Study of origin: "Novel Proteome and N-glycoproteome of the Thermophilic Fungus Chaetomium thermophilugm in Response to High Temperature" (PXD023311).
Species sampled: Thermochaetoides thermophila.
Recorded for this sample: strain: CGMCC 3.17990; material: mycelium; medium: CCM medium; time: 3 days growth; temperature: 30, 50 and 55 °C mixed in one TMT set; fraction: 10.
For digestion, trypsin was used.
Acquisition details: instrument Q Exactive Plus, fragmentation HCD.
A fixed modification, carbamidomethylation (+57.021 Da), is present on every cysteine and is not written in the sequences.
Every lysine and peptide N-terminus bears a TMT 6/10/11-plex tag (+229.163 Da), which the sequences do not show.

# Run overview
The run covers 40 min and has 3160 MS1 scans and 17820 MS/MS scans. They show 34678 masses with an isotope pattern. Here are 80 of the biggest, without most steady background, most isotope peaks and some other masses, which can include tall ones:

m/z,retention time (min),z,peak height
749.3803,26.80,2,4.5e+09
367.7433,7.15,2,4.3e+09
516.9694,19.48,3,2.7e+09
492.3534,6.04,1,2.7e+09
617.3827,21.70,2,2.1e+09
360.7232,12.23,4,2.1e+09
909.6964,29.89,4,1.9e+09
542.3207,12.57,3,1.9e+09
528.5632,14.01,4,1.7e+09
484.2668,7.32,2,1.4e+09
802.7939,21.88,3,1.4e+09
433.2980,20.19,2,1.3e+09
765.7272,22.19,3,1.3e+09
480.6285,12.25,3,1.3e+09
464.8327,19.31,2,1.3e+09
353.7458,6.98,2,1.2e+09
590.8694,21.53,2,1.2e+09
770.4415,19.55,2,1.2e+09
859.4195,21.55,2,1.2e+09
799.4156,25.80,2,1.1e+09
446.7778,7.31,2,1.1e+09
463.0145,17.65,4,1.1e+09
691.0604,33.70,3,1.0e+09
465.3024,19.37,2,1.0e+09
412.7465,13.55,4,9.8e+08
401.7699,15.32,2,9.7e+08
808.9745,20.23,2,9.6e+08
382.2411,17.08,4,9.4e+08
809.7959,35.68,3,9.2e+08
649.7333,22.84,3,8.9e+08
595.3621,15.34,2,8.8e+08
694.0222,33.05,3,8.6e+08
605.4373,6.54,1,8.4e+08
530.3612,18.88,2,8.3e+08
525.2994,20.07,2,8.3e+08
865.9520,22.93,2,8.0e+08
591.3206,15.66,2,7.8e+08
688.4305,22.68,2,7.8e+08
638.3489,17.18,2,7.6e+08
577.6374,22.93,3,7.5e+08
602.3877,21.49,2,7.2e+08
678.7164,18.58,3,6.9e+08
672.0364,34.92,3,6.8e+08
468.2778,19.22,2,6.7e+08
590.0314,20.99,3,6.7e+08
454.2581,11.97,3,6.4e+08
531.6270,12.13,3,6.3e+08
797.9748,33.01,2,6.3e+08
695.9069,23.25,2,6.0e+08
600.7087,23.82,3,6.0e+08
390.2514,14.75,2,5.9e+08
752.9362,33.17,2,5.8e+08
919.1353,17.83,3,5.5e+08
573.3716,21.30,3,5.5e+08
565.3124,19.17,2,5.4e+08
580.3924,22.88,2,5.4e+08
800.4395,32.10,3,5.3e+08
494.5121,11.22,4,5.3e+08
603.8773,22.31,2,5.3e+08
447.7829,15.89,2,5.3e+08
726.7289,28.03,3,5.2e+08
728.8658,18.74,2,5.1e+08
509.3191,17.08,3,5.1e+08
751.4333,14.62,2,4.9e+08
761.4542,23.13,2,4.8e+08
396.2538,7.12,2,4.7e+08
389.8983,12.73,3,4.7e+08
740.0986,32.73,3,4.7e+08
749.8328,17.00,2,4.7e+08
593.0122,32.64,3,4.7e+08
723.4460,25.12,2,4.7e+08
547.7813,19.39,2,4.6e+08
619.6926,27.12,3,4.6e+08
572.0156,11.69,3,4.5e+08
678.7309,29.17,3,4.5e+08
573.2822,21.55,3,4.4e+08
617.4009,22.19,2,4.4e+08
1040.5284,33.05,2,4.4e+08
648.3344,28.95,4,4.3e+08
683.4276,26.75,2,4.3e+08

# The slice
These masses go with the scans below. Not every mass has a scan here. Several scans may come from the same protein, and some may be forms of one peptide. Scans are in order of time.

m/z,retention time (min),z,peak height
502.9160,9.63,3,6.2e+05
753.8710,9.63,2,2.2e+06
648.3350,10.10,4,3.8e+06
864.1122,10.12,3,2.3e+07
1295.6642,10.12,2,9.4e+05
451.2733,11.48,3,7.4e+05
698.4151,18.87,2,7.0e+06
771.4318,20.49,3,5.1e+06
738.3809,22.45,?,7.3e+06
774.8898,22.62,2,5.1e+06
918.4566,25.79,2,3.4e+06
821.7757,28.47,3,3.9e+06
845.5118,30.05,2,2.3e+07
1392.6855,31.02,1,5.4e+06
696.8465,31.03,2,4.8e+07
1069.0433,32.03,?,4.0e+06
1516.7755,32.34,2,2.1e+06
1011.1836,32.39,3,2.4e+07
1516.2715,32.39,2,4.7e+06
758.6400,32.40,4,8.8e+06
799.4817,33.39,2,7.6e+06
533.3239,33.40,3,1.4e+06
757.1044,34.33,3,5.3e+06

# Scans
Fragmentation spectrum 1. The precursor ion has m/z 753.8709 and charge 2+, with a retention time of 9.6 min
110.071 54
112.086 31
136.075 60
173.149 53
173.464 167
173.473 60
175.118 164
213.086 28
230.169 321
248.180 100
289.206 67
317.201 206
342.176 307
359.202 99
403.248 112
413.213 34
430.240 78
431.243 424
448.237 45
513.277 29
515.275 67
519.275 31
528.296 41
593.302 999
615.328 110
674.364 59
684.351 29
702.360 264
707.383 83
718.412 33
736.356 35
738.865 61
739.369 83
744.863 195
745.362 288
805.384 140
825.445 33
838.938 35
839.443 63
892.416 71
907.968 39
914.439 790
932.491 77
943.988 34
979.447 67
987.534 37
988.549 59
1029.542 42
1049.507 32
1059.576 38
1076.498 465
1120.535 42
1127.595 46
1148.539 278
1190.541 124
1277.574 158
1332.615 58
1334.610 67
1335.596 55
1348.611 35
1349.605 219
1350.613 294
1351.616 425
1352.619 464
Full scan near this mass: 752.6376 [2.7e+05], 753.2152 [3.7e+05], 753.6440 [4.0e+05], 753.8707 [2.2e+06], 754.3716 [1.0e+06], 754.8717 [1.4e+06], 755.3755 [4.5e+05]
Interpreted peaks: y1+ +R = 175.118, y3+ +PS = 359.202, y4+ +A = 430.240, y5+ +Y = 593.302, y7+ +PD = 805.384, y8+ +S = 892.416, y9+ +S = 979.447, y10+ +P = 1076.498, y11+ +N = 1190.541, b1+ +S = 317.201, b2+ +N = 431.243, b3+ +P = 528.296, b4+ +S = 615.328, b5+ +S = 702.360, b7+ +PD = 914.439, b9+ +YA = 1148.539, b11+ +PS = 1332.615, y3-NH3+ = 342.176, y4-NH3+ = 413.213, b5-H2O+ = 684.351, a1+ = 289.206, a2+ = 403.248, a5+ = 674.364, prec-H2O++ = 744.863, prec-NH3++ = 745.362, internal PD = 213.086, immonium R-NH3 = 112.086, immonium Y = 136.075, cleaved tag = 230.169
Hits: {"SNPSSPDYAPSR": "secure"}

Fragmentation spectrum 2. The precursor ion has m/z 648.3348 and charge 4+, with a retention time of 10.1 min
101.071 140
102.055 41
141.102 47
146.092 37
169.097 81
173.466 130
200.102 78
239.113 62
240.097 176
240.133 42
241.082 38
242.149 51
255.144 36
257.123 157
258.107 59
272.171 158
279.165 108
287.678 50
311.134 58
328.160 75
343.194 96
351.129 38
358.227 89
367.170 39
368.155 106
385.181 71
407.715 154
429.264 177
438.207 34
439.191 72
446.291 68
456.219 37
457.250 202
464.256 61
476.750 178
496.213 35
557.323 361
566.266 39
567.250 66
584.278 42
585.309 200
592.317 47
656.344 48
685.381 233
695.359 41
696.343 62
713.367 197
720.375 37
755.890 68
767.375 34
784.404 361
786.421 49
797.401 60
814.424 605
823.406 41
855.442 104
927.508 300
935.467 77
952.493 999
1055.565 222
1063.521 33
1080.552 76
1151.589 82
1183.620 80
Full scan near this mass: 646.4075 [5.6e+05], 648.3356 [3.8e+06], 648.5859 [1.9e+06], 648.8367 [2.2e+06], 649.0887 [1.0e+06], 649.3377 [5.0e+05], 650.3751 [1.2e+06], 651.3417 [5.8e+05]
Interpreted peaks: y2+ +PR = 272.171, y4+ +GQ = 457.250, y5+ +Q = 585.309, y6+ +Q = 713.367, y7+ +A = 784.404, y8+ +A = 855.442, y9+ +P = 952.493, y9++ = 476.750, y10+ +Q = 1080.552, y11+ +A = 1151.589, b1+ +Q = 358.227, b2+ +A = 429.264, b3+ +Q = 557.323, b4+ +Q = 685.381, b5+ +E = 814.424, b6+ +L = 927.508, b7+ +Q = 1055.565, b8+ +Q = 1183.620, y2-NH3+ = 255.144, y6-NH3+ = 696.343, y7-NH3+ = 767.375, y9-NH3+ = 935.467, y10-NH3+ = 1063.521, b5-NH3+ = 797.401, internal PA-CO = 141.102, internal PA = 169.097, internal AQ = 200.102, internal QE-H2O = 240.097, internal PAA = 240.133, internal LQ = 242.149, internal QQ = 257.123, internal QE = 258.107, internal AQQ = 328.160, internal QQQ = 385.181, internal QQQA = 456.219, immonium Q = 101.071, immonium E = 102.055
Hits: {"QAQQELQQQQAQPAAQQGQPR": "secure"}

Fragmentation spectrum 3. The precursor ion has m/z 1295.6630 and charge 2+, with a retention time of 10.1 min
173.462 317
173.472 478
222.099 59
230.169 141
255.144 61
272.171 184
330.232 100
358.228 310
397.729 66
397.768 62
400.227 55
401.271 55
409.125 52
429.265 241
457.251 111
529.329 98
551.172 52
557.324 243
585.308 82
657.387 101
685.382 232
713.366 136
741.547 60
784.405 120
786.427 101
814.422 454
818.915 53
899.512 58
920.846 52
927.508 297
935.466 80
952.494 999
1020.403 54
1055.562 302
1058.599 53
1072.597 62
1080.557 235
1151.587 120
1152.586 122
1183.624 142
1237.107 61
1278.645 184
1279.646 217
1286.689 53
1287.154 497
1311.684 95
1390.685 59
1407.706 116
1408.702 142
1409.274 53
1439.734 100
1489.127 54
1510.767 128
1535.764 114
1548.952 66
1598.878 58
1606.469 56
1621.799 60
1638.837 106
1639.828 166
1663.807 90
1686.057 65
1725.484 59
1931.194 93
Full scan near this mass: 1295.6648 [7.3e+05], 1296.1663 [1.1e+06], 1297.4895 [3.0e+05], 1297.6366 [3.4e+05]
The same neutral mass as scan 2, in a different charge state and at about the same time. Shared peaks include that scan's y2+, y4+, y5+, y6+, y7+, y9+, y10+ and y11+.
Interpreted peaks: y2+ +PR = 272.171, y3+ +Q = 400.227, y4+ +G = 457.251, y5+ +Q = 585.308, y6+ +Q = 713.366, y7+ +A = 784.405, y9+ +PA = 952.494, y10+ +Q = 1080.557, y11+ +A = 1151.587, y12+ +Q = 1279.646, y13+ +Q = 1407.706, y14+ +Q = 1535.764, y15+ +Q = 1663.807, b1+ +Q = 358.228, b2+ +A = 429.265, b3+ +Q = 557.324, b4+ +Q = 685.382, b5+ +E = 814.422, b6+ +L = 927.508, b7+ +Q = 1055.562, b8+ +Q = 1183.624, b9+ +Q = 1311.684, b10+ +Q = 1439.734, b11+ +A = 1510.767, b12+ +Q = 1638.837, y2-NH3+ = 255.144, y9-NH3+ = 935.466, y13-NH3+ = 1390.685, b12-NH3+ = 1621.799, a1+ = 330.232, a2+ = 401.271, a3+ = 529.329, a4+ = 657.387, a5+ = 786.427, a6+ = 899.512, prec-NH3++ = 1287.154, cleaved tag = 230.169, y11+ isotope = 1152.586, y13+ isotope = 1408.702, b12+ isotope = 1639.828
Hits: {"QAQQELQQQQAQPAAQQGQPR": "secure"}

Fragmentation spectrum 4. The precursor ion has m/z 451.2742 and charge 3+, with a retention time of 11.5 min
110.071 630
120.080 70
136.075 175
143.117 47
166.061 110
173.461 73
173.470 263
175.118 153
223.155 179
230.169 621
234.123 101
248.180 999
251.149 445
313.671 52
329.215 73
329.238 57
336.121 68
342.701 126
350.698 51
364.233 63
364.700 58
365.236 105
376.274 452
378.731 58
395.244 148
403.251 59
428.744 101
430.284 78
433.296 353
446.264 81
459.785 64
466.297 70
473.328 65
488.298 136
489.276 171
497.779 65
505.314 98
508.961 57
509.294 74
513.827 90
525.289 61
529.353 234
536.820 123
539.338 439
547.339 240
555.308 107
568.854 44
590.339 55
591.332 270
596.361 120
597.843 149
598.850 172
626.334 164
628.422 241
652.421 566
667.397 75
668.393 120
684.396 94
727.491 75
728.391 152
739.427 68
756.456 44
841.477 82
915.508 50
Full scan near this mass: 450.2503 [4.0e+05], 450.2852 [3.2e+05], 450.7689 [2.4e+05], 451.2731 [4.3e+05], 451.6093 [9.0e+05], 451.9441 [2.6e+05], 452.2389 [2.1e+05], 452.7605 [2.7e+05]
Interpreted peaks: y1+ +K = 376.274, y2+ +G = 433.296, y3+ +Y = 596.361, y4+ +A = 667.397, b5+ = 756.456, b5++ = 378.731, b3-NH3+ = 555.308, b4-NH3+ = 668.393, b5-NH3+ = 739.427, immonium Y = 136.075, cleaved tag = 230.169
Hits: {"REGIAYGK": "favoured"}
Likely also present: TVVVVHSAGVR (3+, m/z 451.61): y1+ = 175.118, b2+ = 430.284, y5+ = 489.276, b3+ = 529.353, y6+ = 626.334, b4+ = 628.422, b5+ = 727.491

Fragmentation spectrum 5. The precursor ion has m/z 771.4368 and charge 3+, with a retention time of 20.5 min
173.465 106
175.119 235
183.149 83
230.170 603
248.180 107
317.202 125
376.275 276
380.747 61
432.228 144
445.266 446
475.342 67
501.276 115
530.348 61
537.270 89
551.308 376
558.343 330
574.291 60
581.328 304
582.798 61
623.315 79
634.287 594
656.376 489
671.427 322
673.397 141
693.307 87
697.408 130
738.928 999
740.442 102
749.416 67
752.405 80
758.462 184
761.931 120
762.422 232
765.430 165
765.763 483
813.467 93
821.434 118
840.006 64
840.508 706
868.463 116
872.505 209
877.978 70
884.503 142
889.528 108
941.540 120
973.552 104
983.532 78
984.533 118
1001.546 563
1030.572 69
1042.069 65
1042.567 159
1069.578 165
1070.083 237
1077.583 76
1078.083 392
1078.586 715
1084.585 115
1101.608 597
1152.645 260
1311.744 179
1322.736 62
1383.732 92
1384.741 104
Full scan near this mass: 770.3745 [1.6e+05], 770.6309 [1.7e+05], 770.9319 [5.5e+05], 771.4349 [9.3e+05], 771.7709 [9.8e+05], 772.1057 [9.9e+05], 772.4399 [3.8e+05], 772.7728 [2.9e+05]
Interpreted peaks: y1+ +R = 175.119, y4++ +VKE = 380.747, y5+ +E = 889.528, y7+ +PD = 1101.608, y7++ = 551.308, y9+ +PL = 1311.744, y9++ = 656.376, y12++ +SNE = 821.434, y13++ +L = 877.978, b1+ +S = 317.202, b3+ +QL = 558.343, b4+ +L = 671.427, b5+ +S = 758.462, b6+ +N = 872.505, b7+ +E = 1001.546, y7-NH3+ = 1084.585, b5-H2O+ = 740.442, b7-H2O+ = 983.532, a3+ = 530.348, a7+ = 973.552, prec-H2O+++ = 765.430, prec-NH3+++ = 765.763, cleaved tag = 230.170
Hits: {"SQLLSNEPLPDEVKER": "probable"}

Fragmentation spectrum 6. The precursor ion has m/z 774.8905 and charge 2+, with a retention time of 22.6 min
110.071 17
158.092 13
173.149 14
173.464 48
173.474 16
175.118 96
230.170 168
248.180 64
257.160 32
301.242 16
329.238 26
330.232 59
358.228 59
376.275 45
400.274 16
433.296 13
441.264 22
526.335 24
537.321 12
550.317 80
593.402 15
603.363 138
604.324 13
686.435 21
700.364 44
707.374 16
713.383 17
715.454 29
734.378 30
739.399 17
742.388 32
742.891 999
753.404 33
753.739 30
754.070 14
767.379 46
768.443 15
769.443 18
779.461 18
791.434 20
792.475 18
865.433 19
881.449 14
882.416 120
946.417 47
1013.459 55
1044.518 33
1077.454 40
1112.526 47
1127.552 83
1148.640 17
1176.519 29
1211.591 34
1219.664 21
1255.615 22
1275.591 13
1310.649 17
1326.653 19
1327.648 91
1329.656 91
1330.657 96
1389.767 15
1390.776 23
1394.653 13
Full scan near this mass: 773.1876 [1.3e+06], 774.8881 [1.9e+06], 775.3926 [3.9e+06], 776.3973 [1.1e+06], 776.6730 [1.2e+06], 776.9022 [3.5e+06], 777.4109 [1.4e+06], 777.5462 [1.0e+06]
Interpreted peaks: y1+ +R = 175.118, y5+ = 603.363, y7+ +YD = 881.449, y8+ +Y = 1044.518, b1+ +Q = 358.228, b5+ = 946.417, b6+ +M = 1077.454, b7+ +V = 1176.519, b8+ +V = 1275.591, y1-NH3+ = 158.092, y2-NH3+ = 257.160, y9-CH4SO+ = 1127.552, b2-CH4SO+ = 441.264, b3-CH4SO+ = 604.324, b5-CH4SO+ = 882.416, b6-CH4SO+ = 1013.459, b7-CH4SO+ = 1112.526, b8-CH4SO+ = 1211.591, a1+ = 330.232, prec-CH4SO++ = 742.891, cleaved tag = 230.170
Hits: {"QM(ox)YYDMVVVR": "secure"}

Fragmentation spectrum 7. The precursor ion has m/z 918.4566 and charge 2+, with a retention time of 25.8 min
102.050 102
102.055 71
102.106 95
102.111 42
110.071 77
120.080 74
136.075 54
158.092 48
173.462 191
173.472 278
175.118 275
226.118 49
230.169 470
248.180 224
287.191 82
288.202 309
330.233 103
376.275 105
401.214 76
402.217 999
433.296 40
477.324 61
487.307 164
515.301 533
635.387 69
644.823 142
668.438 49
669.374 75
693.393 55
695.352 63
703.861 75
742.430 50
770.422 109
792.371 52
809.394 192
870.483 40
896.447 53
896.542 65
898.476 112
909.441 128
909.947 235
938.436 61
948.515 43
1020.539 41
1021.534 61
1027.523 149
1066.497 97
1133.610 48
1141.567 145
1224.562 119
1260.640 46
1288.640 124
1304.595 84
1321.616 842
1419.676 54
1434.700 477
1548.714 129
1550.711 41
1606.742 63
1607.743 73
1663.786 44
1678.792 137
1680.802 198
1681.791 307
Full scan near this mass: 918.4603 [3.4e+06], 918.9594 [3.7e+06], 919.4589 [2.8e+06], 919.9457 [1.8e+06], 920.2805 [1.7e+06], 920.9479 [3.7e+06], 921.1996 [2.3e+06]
Interpreted peaks: y1+ +R = 175.118, y2+ +L = 288.202, y5+ +FME = 695.352, y6+ +N = 809.394, y7+ +E = 938.436, y8+ +Q = 1066.497, y10+ +GT = 1224.562, y11+ +P = 1321.616, y12+ +L = 1434.700, b1+ +G = 287.191, b2+ +D = 402.217, b3+ +L = 515.301, b5+ +PG = 669.374, b6+ +T = 770.422, b7+ +Q = 898.476, b8+ +E = 1027.523, b9+ +N = 1141.567, b10+ +F = 1288.640, b11+ +M = 1419.676, b12+ +E = 1548.714, y1-NH3+ = 158.092, y6-NH3+ = 792.371, y11-NH3+ = 1304.595, a3+ = 487.307, a6+ = 742.430, a7+ = 870.483, a10+ = 1260.640, prec-NH3++ = 909.947, immonium E = 102.055, immonium F = 120.080, cleaved tag = 230.169
Hits: {"GDLPGTQENFMELR": "secure"}

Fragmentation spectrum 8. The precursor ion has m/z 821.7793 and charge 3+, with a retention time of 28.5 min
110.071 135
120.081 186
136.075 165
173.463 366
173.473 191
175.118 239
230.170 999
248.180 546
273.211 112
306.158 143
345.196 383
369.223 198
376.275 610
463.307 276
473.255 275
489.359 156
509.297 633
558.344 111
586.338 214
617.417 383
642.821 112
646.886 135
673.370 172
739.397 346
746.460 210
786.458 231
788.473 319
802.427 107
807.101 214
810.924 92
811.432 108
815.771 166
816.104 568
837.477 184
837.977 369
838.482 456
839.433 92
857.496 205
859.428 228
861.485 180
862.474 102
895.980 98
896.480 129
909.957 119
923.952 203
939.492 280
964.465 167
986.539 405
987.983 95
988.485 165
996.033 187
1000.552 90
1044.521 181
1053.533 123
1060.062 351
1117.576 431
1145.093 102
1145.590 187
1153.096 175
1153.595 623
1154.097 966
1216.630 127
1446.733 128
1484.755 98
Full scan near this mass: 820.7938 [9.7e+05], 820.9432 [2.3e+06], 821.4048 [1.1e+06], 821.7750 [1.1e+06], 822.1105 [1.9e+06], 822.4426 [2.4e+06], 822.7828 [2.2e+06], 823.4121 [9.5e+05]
Interpreted peaks: y1+ +K = 376.275, y2+ +L = 489.359, y4+ +GA = 617.417, y5+ +E = 746.460, y6+ +D = 861.485, y7++ +R = 509.297, y11++ = 739.397, y13++ +AE = 839.433, y14++ +L = 895.980, y15++ +S = 939.492, y16++ +I = 996.033, y17++ +Q = 1060.062, b1+ +N(deam) = 345.196, b2+ +Q = 473.255, b3+ +I = 586.338, b4+ +S = 673.370, b5+ +L = 786.458, b6+ +A = 857.496, b7+ +E = 986.539, b8+ +M = 1117.576, b11+ +ITD = 1446.733, b13++ +RD = 859.428, b14++ +E = 923.952, b16++ +GA = 987.983, b17++ +L = 1044.521, y7-NH3+ = 1000.552, y9-NH3+ = 1216.630, a3+ = 558.344, prec-H2O+++ = 815.771, prec-NH3+++ = 816.104, cleaved tag = 230.170, y14++ isotope = 896.480, b16++ isotope = 988.485
Hits: {"N(deam)QISLAEMITDRDEGALK": "secure"}

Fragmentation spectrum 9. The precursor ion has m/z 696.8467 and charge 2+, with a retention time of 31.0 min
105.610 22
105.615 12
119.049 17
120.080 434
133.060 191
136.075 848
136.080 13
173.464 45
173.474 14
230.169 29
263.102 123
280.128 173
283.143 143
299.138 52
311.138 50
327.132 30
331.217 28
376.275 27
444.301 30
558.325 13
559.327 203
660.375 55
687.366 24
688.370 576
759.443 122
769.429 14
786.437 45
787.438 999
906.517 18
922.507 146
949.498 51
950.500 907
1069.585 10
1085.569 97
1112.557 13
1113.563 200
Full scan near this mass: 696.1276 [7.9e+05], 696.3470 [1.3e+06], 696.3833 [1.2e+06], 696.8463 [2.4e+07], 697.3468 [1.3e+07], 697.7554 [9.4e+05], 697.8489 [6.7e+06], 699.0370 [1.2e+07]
Interpreted peaks: y1+ +N = 133.060, y2+ +F = 280.128, b1+ +T = 331.217, b2+ +L = 444.301, b3+ +D = 559.327, b4+ +E = 688.370, b5+ +V = 787.438, b6+ +Y = 950.500, b7+ +Y = 1113.563, y2-NH3+ = 263.102, b5-H2O+ = 769.429, a4+ = 660.375, a5+ = 759.443, a6+ = 922.507, a7+ = 1085.569, internal YF-CO = 283.143, internal YY-CO = 299.138, internal YF = 311.138, internal YY = 327.132, immonium F = 120.080, immonium Y = 136.075, cleaved tag = 230.169
Hits: {"TLDEVYYFN": "secure"}

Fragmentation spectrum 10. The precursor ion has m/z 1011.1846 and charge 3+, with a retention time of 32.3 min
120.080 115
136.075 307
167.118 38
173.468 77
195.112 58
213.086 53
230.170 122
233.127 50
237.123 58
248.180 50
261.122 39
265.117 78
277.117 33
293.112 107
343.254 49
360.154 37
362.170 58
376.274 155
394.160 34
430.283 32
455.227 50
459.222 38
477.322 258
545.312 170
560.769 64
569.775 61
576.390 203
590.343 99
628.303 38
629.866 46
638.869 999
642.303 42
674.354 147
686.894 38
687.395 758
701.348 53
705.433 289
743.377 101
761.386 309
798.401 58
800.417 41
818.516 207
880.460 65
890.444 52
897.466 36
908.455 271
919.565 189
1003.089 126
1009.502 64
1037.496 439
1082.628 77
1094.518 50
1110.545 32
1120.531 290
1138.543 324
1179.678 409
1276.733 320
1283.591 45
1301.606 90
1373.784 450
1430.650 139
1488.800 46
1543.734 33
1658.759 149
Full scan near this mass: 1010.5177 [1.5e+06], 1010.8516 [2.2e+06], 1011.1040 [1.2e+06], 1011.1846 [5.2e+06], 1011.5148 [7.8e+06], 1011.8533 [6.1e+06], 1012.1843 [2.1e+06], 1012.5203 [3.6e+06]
Interpreted peaks: y1+ +K = 376.274, y2+ +T = 477.322, y3+ +V = 576.390, y4+ +E = 705.433, y5+ +L = 818.516, y6+ +T = 919.565, y7+ +Y = 1082.628, y8+ +P = 1179.678, y8++ = 590.343, y9+ +P = 1276.733, y9++ = 638.869, y10+ +P = 1373.784, y10++ = 687.395, y11+ +D = 1488.800, b1+ +L = 343.254, b2+ +S = 430.283, b3+ +D = 545.312, b4+ +E = 674.354, b5+ +S = 761.386, b6+ +F = 908.455, b7+ +E = 1037.496, b8+ +T = 1138.543, b9+ +Y = 1301.606, b10+ +E = 1430.650, b11+ +L = 1543.734, b12+ +D = 1658.759, y9-H2O++ = 629.866, b5-H2O+ = 743.377, b6-H2O+ = 890.444, b8-H2O+ = 1120.531, b9-H2O+ = 1283.591, a6+ = 880.460, a7+ = 1009.502, a8+ = 1110.545, internal PP-CO = 167.118, internal PP = 195.112, internal DP = 213.086, internal PY-CO = 233.127, internal TY-CO = 237.123, internal PY = 261.122, internal TY = 265.117, internal FE = 277.117, internal YE = 293.112, internal PYT = 362.170, internal ETY = 394.160, internal PPPY = 455.227, internal PPYT = 459.222, internal PPYTLE = 701.348, immonium F = 120.080, immonium Y = 136.075, cleaved tag = 230.170
Hits: {"LSDESFETYELDPPPYTLEVTK": "secure"}

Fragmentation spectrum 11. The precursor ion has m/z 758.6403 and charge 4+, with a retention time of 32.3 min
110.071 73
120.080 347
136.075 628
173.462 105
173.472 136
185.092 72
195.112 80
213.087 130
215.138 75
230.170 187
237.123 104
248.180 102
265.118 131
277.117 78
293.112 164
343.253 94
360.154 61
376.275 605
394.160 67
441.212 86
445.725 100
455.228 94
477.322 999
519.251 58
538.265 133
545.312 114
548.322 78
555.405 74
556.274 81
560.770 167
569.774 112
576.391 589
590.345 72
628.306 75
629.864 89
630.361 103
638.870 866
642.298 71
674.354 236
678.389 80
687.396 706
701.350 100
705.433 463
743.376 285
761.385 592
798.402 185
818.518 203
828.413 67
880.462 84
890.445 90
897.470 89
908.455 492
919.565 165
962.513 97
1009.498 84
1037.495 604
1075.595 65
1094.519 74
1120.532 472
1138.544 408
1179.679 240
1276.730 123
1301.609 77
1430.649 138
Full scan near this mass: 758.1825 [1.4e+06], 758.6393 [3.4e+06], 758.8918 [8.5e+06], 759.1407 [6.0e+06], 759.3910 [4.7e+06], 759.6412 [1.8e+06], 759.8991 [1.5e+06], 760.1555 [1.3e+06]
The same neutral mass as scan 10, in a different charge state and at about the same time. The peaks in common include that scan's y4+, y5+, y6+, y8+, y8++, y9+, y9++ and y10++.
Interpreted peaks: y1+ +K = 376.275, y2+ +T = 477.322, y3+ +V = 576.391, y4+ +E = 705.433, y5+ +L = 818.518, y6+ +T = 919.565, y8+ +PY = 1179.679, y8++ = 590.345, y9+ +P = 1276.730, y9++ = 638.870, y10++ +P = 687.396, b1+ +L = 343.253, b3+ +SD = 545.312, b4+ +E = 674.354, b5+ +S = 761.385, b6+ +F = 908.455, b7+ +E = 1037.495, b8+ +T = 1138.544, b9+ +Y = 1301.609, b10+ +E = 1430.649, y9-H2O++ = 629.864, y9-NH3++ = 630.361, y10-H2O++ = 678.389, b5-H2O+ = 743.376, b6-H2O+ = 890.445, b8-H2O+ = 1120.532, a6+ = 880.462, a7+ = 1009.498, internal DP-CO = 185.092, internal PP = 195.112, internal DP = 213.087, internal TL = 215.138, internal TY-CO = 237.123, internal TY = 265.118, internal FE = 277.117, internal YE = 293.112, internal ETY = 394.160, internal PPPY = 455.228, internal PPPYT = 556.274, internal PPYTLE = 701.350, immonium F = 120.080, immonium Y = 136.075, cleaved tag = 230.170
Hits: {"LSDESFETYELDPPPYTLEVTK": "secure"}

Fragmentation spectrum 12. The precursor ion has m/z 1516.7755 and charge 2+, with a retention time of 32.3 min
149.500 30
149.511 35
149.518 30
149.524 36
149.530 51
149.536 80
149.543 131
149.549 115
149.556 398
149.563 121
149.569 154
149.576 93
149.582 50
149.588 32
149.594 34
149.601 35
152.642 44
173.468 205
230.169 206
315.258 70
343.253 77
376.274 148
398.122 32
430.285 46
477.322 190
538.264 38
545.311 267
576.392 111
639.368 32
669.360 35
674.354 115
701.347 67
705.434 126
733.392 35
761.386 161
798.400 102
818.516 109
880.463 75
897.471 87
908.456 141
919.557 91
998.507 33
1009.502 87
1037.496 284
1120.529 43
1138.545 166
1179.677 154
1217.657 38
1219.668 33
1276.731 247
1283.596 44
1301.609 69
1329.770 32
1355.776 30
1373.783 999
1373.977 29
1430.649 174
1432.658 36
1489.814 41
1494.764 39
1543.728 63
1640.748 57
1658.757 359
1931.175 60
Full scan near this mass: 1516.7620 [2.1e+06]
Interpreted peaks: y1+ +K = 376.274, y2+ +T = 477.322, y3+ +V = 576.392, y4+ +E = 705.434, y5+ +L = 818.516, y6+ +T = 919.557, y8+ +PY = 1179.677, y9+ +P = 1276.731, y10+ +P = 1373.783, b1+ +L = 343.253, b2+ +S = 430.285, b3+ +D = 545.311, b4+ +E = 674.354, b5+ +S = 761.386, b6+ +F = 908.456, b7+ +E = 1037.496, b8+ +T = 1138.545, b9+ +Y = 1301.609, b10+ +E = 1430.649, b11+ +L = 1543.728, b12+ +D = 1658.757, y10-H2O+ = 1355.776, b8-H2O+ = 1120.529, b9-H2O+ = 1283.596, b12-H2O+ = 1640.748, a1+ = 315.258, a5+ = 733.392, a6+ = 880.463, a7+ = 1009.502, internal PPPYTL = 669.360, internal PPYTLE = 701.347, cleaved tag = 230.169
Hits: {"LSDESFETYELDPPPYTLEVTK selected as M+1": "secure"}

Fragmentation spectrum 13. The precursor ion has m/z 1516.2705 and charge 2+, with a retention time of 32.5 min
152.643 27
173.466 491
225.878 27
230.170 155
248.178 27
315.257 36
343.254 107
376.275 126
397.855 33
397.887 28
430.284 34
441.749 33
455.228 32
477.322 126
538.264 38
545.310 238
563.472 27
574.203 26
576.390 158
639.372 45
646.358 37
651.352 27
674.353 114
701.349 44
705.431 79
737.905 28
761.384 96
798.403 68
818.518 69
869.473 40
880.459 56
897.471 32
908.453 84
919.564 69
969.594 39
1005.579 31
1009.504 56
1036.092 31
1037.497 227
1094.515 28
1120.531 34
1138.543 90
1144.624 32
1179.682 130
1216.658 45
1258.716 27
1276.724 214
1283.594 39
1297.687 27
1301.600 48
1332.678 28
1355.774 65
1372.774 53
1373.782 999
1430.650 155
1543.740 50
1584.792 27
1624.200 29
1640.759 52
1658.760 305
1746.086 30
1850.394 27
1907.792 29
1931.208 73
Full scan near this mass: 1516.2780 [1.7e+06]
The same neutral mass as scan 10, in a different charge state and at about the same time. Shared peaks include scan 10's y2+, y3+, y4+, y5+, y6+, y8+, y9+ and y10+.
Interpreted peaks: y1+ +K = 376.275, y2+ +T = 477.322, y3+ +V = 576.390, y4+ +E = 705.431, y5+ +L = 818.518, y6+ +T = 919.564, y8+ +PY = 1179.682, y9+ +P = 1276.724, y10+ +P = 1373.782, b1+ +L = 343.254, b2+ +S = 430.284, b3+ +D = 545.310, b4+ +E = 674.353, b5+ +S = 761.384, b6+ +F = 908.453, b7+ +E = 1037.497, b8+ +T = 1138.543, b9+ +Y = 1301.600, b10+ +E = 1430.650, b11+ +L = 1543.740, b12+ +D = 1658.760, y9-H2O+ = 1258.716, y10-H2O+ = 1355.774, b8-H2O+ = 1120.531, b9-H2O+ = 1283.594, b12-H2O+ = 1640.759, a1+ = 315.257, a4+ = 646.358, a6+ = 880.459, a7+ = 1009.504, internal PPPY = 455.228, internal PPYTLE = 701.349, cleaved tag = 230.170
Hits: {"LSDESFETYELDPPPYTLEVTK": "secure"}

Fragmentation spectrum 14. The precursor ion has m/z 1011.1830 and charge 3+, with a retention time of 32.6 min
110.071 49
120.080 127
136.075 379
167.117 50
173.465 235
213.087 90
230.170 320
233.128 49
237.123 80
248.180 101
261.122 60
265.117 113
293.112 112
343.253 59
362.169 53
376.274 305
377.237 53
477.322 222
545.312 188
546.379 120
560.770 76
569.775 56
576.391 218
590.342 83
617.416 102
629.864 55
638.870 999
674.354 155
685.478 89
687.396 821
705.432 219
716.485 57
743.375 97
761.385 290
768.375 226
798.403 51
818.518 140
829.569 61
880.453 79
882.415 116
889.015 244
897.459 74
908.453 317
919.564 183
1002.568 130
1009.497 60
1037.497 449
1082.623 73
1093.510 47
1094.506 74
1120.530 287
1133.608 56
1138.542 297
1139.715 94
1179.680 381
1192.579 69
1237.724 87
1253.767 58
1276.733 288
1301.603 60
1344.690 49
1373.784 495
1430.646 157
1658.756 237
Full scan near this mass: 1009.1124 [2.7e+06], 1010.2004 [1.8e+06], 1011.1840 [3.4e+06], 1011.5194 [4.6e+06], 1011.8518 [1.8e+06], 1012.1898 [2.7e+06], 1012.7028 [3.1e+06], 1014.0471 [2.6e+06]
The same neutral mass as scan 13, in a different charge state and at about the same time. Recurring here: scan 13's y2+, y3+, y4+, y5+, y6+, y8+, y9+ and y10+.
Interpreted peaks: y1+ +K = 376.274, y2+ +T = 477.322, y3+ +V = 576.391, y4+ +E = 705.432, y5+ +L = 818.518, y6+ +T = 919.564, y7+ +Y = 1082.623, y8+ +P = 1179.680, y8++ = 590.342, y9+ +P = 1276.733, y9++ = 638.870, y10+ +P = 1373.784, y10++ = 687.396, b1+ +L = 343.253, b3+ +SD = 545.312, b4+ +E = 674.354, b5+ +S = 761.385, b6+ +F = 908.453, b7+ +E = 1037.497, b8+ +T = 1138.542, b9+ +Y = 1301.603, b10+ +E = 1430.646, b12+ +LD = 1658.756, y9-H2O++ = 629.864, b5-H2O+ = 743.375, b8-H2O+ = 1120.530, a6+ = 880.453, a7+ = 1009.497, internal DP = 213.087, internal PY-CO = 233.128, internal TY-CO = 237.123, internal PY = 261.122, internal TY = 265.117, internal YE = 293.112, internal PYT = 362.169, immonium F = 120.080, immonium Y = 136.075, cleaved tag = 230.170
Hits: {"LSDESFETYELDPPPYTLEVTK": "secure"}

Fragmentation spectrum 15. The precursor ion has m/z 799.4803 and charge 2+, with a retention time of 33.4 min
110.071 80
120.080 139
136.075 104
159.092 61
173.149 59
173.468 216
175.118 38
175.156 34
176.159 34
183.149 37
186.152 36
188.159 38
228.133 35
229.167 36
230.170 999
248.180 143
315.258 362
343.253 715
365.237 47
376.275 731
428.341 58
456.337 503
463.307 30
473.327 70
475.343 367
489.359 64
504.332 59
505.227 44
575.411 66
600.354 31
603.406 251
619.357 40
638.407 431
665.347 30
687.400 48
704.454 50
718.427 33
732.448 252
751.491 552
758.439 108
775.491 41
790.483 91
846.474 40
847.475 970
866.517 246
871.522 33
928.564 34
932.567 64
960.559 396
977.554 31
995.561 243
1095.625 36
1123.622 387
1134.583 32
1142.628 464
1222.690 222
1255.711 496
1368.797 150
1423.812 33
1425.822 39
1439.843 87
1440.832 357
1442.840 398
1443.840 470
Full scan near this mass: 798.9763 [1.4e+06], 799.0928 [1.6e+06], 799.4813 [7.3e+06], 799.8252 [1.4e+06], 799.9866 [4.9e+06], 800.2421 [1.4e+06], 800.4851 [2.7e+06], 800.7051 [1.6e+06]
Interpreted peaks: y1+ +K = 376.275, y2+ +V = 475.343, y3+ +Y = 638.407, y4+ +I = 751.491, y5+ +D = 866.517, y6+ +E = 995.561, y7+ +F = 1142.628, y8+ +L = 1255.711, b1+ +I = 343.253, b2+ +L = 456.337, b3+ +F = 603.406, b4+ +E = 732.448, b5+ +D = 847.475, b6+ +I = 960.559, b7+ +Y = 1123.622, b8+ +V = 1222.690, y6-H2O+ = 977.554, y8-H2O++ = 619.357, a1+ = 315.258, a2+ = 428.341, a3+ = 575.411, a4+ = 704.454, a6+ = 932.567, a7+ = 1095.625, prec-H2O++ = 790.483, internal LFED = 505.227, immonium F = 120.080, immonium Y = 136.075, cleaved tag = 230.170
Hits: {"ILFEDIYVK": "secure"}

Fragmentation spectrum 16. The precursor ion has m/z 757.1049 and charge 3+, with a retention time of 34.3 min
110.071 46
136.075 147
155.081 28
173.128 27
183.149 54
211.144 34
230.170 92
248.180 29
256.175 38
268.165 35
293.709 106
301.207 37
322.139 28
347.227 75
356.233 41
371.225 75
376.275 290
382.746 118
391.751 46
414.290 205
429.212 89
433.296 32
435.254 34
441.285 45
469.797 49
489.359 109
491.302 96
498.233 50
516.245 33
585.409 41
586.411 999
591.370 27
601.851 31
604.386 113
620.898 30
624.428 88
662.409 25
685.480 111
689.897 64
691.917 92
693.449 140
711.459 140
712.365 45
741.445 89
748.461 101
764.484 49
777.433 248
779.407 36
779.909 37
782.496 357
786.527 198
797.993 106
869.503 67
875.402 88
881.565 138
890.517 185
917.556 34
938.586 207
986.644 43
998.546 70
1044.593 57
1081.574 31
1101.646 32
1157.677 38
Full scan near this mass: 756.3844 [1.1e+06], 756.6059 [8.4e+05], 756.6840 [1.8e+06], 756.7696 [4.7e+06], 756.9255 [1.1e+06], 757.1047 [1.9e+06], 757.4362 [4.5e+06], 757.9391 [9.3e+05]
Interpreted peaks: y1+ +K = 376.275, y2+ +D = 491.302, y3+ +L = 604.386, y4+ +H = 741.445, y4++ = 371.225, y6+ +GA = 869.503, y6++ = 435.254, y7+ +E = 998.546, y11++ = 689.897, b3+ +FTI = 591.370, b4+ +A = 662.409, b5+ +D = 777.433, b6+ +I = 890.517, b8+ +PG = 1044.593, b9+ +L = 1157.677, internal IPG = 268.165, immonium H = 110.071, cleaved tag = 230.170
Hits: {"FTIADIPGLIEGAHLDK selected as M+1": "secure"}

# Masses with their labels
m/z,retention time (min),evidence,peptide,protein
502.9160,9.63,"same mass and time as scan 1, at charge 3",SNPSSPDYAPSR,Mitochondrial GTPase 2-like protein (G0S8I8)
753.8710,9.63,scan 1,SNPSSPDYAPSR,Mitochondrial GTPase 2-like protein (G0S8I8)
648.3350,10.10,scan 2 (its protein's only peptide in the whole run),QAQQELQQQQAQPAAQQGQPR,ATP-dependent RNA helicase DHH1 (G0S2S5) (rests on one peptide)
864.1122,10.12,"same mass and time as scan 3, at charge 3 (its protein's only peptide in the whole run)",QAQQELQQQQAQPAAQQGQPR,ATP-dependent RNA helicase DHH1 (G0S2S5) (rests on one peptide)
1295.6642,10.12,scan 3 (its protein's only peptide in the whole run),QAQQELQQQQAQPAAQQGQPR,ATP-dependent RNA helicase DHH1 (G0S2S5) (rests on one peptide)
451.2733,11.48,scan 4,REGIAYGK (uncertain),"CTHT_0069820, if the peptide is right"
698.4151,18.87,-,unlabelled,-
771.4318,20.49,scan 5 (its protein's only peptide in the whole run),SQLLSNEPLPDEVKER,Putative FAD binding protein (G0SAS8) (rests on one peptide)
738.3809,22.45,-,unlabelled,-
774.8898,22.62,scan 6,QM(ox)YYDMVVVR,CTHT_0069820
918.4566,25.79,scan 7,GDLPGTQENFMELR,Mitochondrial GTPase 2-like protein (G0S8I8)
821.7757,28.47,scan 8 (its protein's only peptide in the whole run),N(deam)QISLAEMITDRDEGALK,Putative nucleosome assembly protein (G0S7G8) (rests on one peptide)
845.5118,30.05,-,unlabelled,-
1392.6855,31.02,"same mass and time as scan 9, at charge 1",TLDEVYYFN,CTHT_0069820
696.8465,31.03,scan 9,TLDEVYYFN,CTHT_0069820
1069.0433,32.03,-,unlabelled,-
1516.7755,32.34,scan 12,LSDESFETYELDPPPYTLEVTK selected as M+1,CTHT_0069820
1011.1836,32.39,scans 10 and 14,LSDESFETYELDPPPYTLEVTK,CTHT_0069820
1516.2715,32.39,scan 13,LSDESFETYELDPPPYTLEVTK,CTHT_0069820
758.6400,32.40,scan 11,LSDESFETYELDPPPYTLEVTK,CTHT_0069820
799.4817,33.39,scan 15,ILFEDIYVK,CTHT_0069820
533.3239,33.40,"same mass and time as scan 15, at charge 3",ILFEDIYVK,CTHT_0069820
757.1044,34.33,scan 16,FTIADIPGLIEGAHLDK selected as M+1,Mitochondrial GTPase 2-like protein (G0S8I8)

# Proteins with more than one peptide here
- Scans 1, 7 and 16: 3 peptides of Mitochondrial GTPase 2-like protein (CTHT_0030040, G0S8I8, Chaetomium thermophilum). These scans cover residues 54-65, 396-412 and 526-539 of its 1423 residues.
- Scans 6, 9, 10, 11, 12, 13, 14 and 15: 4 peptides of Pyruvate dehydrogenase E1 component subunit alpha, mitochondrial (CTHT_0069820, G0SHF3, Chaetomium thermophilum). These scans cover residues 56-77, 82-91, 384-392 and 403-411 of its 411 residues. Scan 4 may belong here too.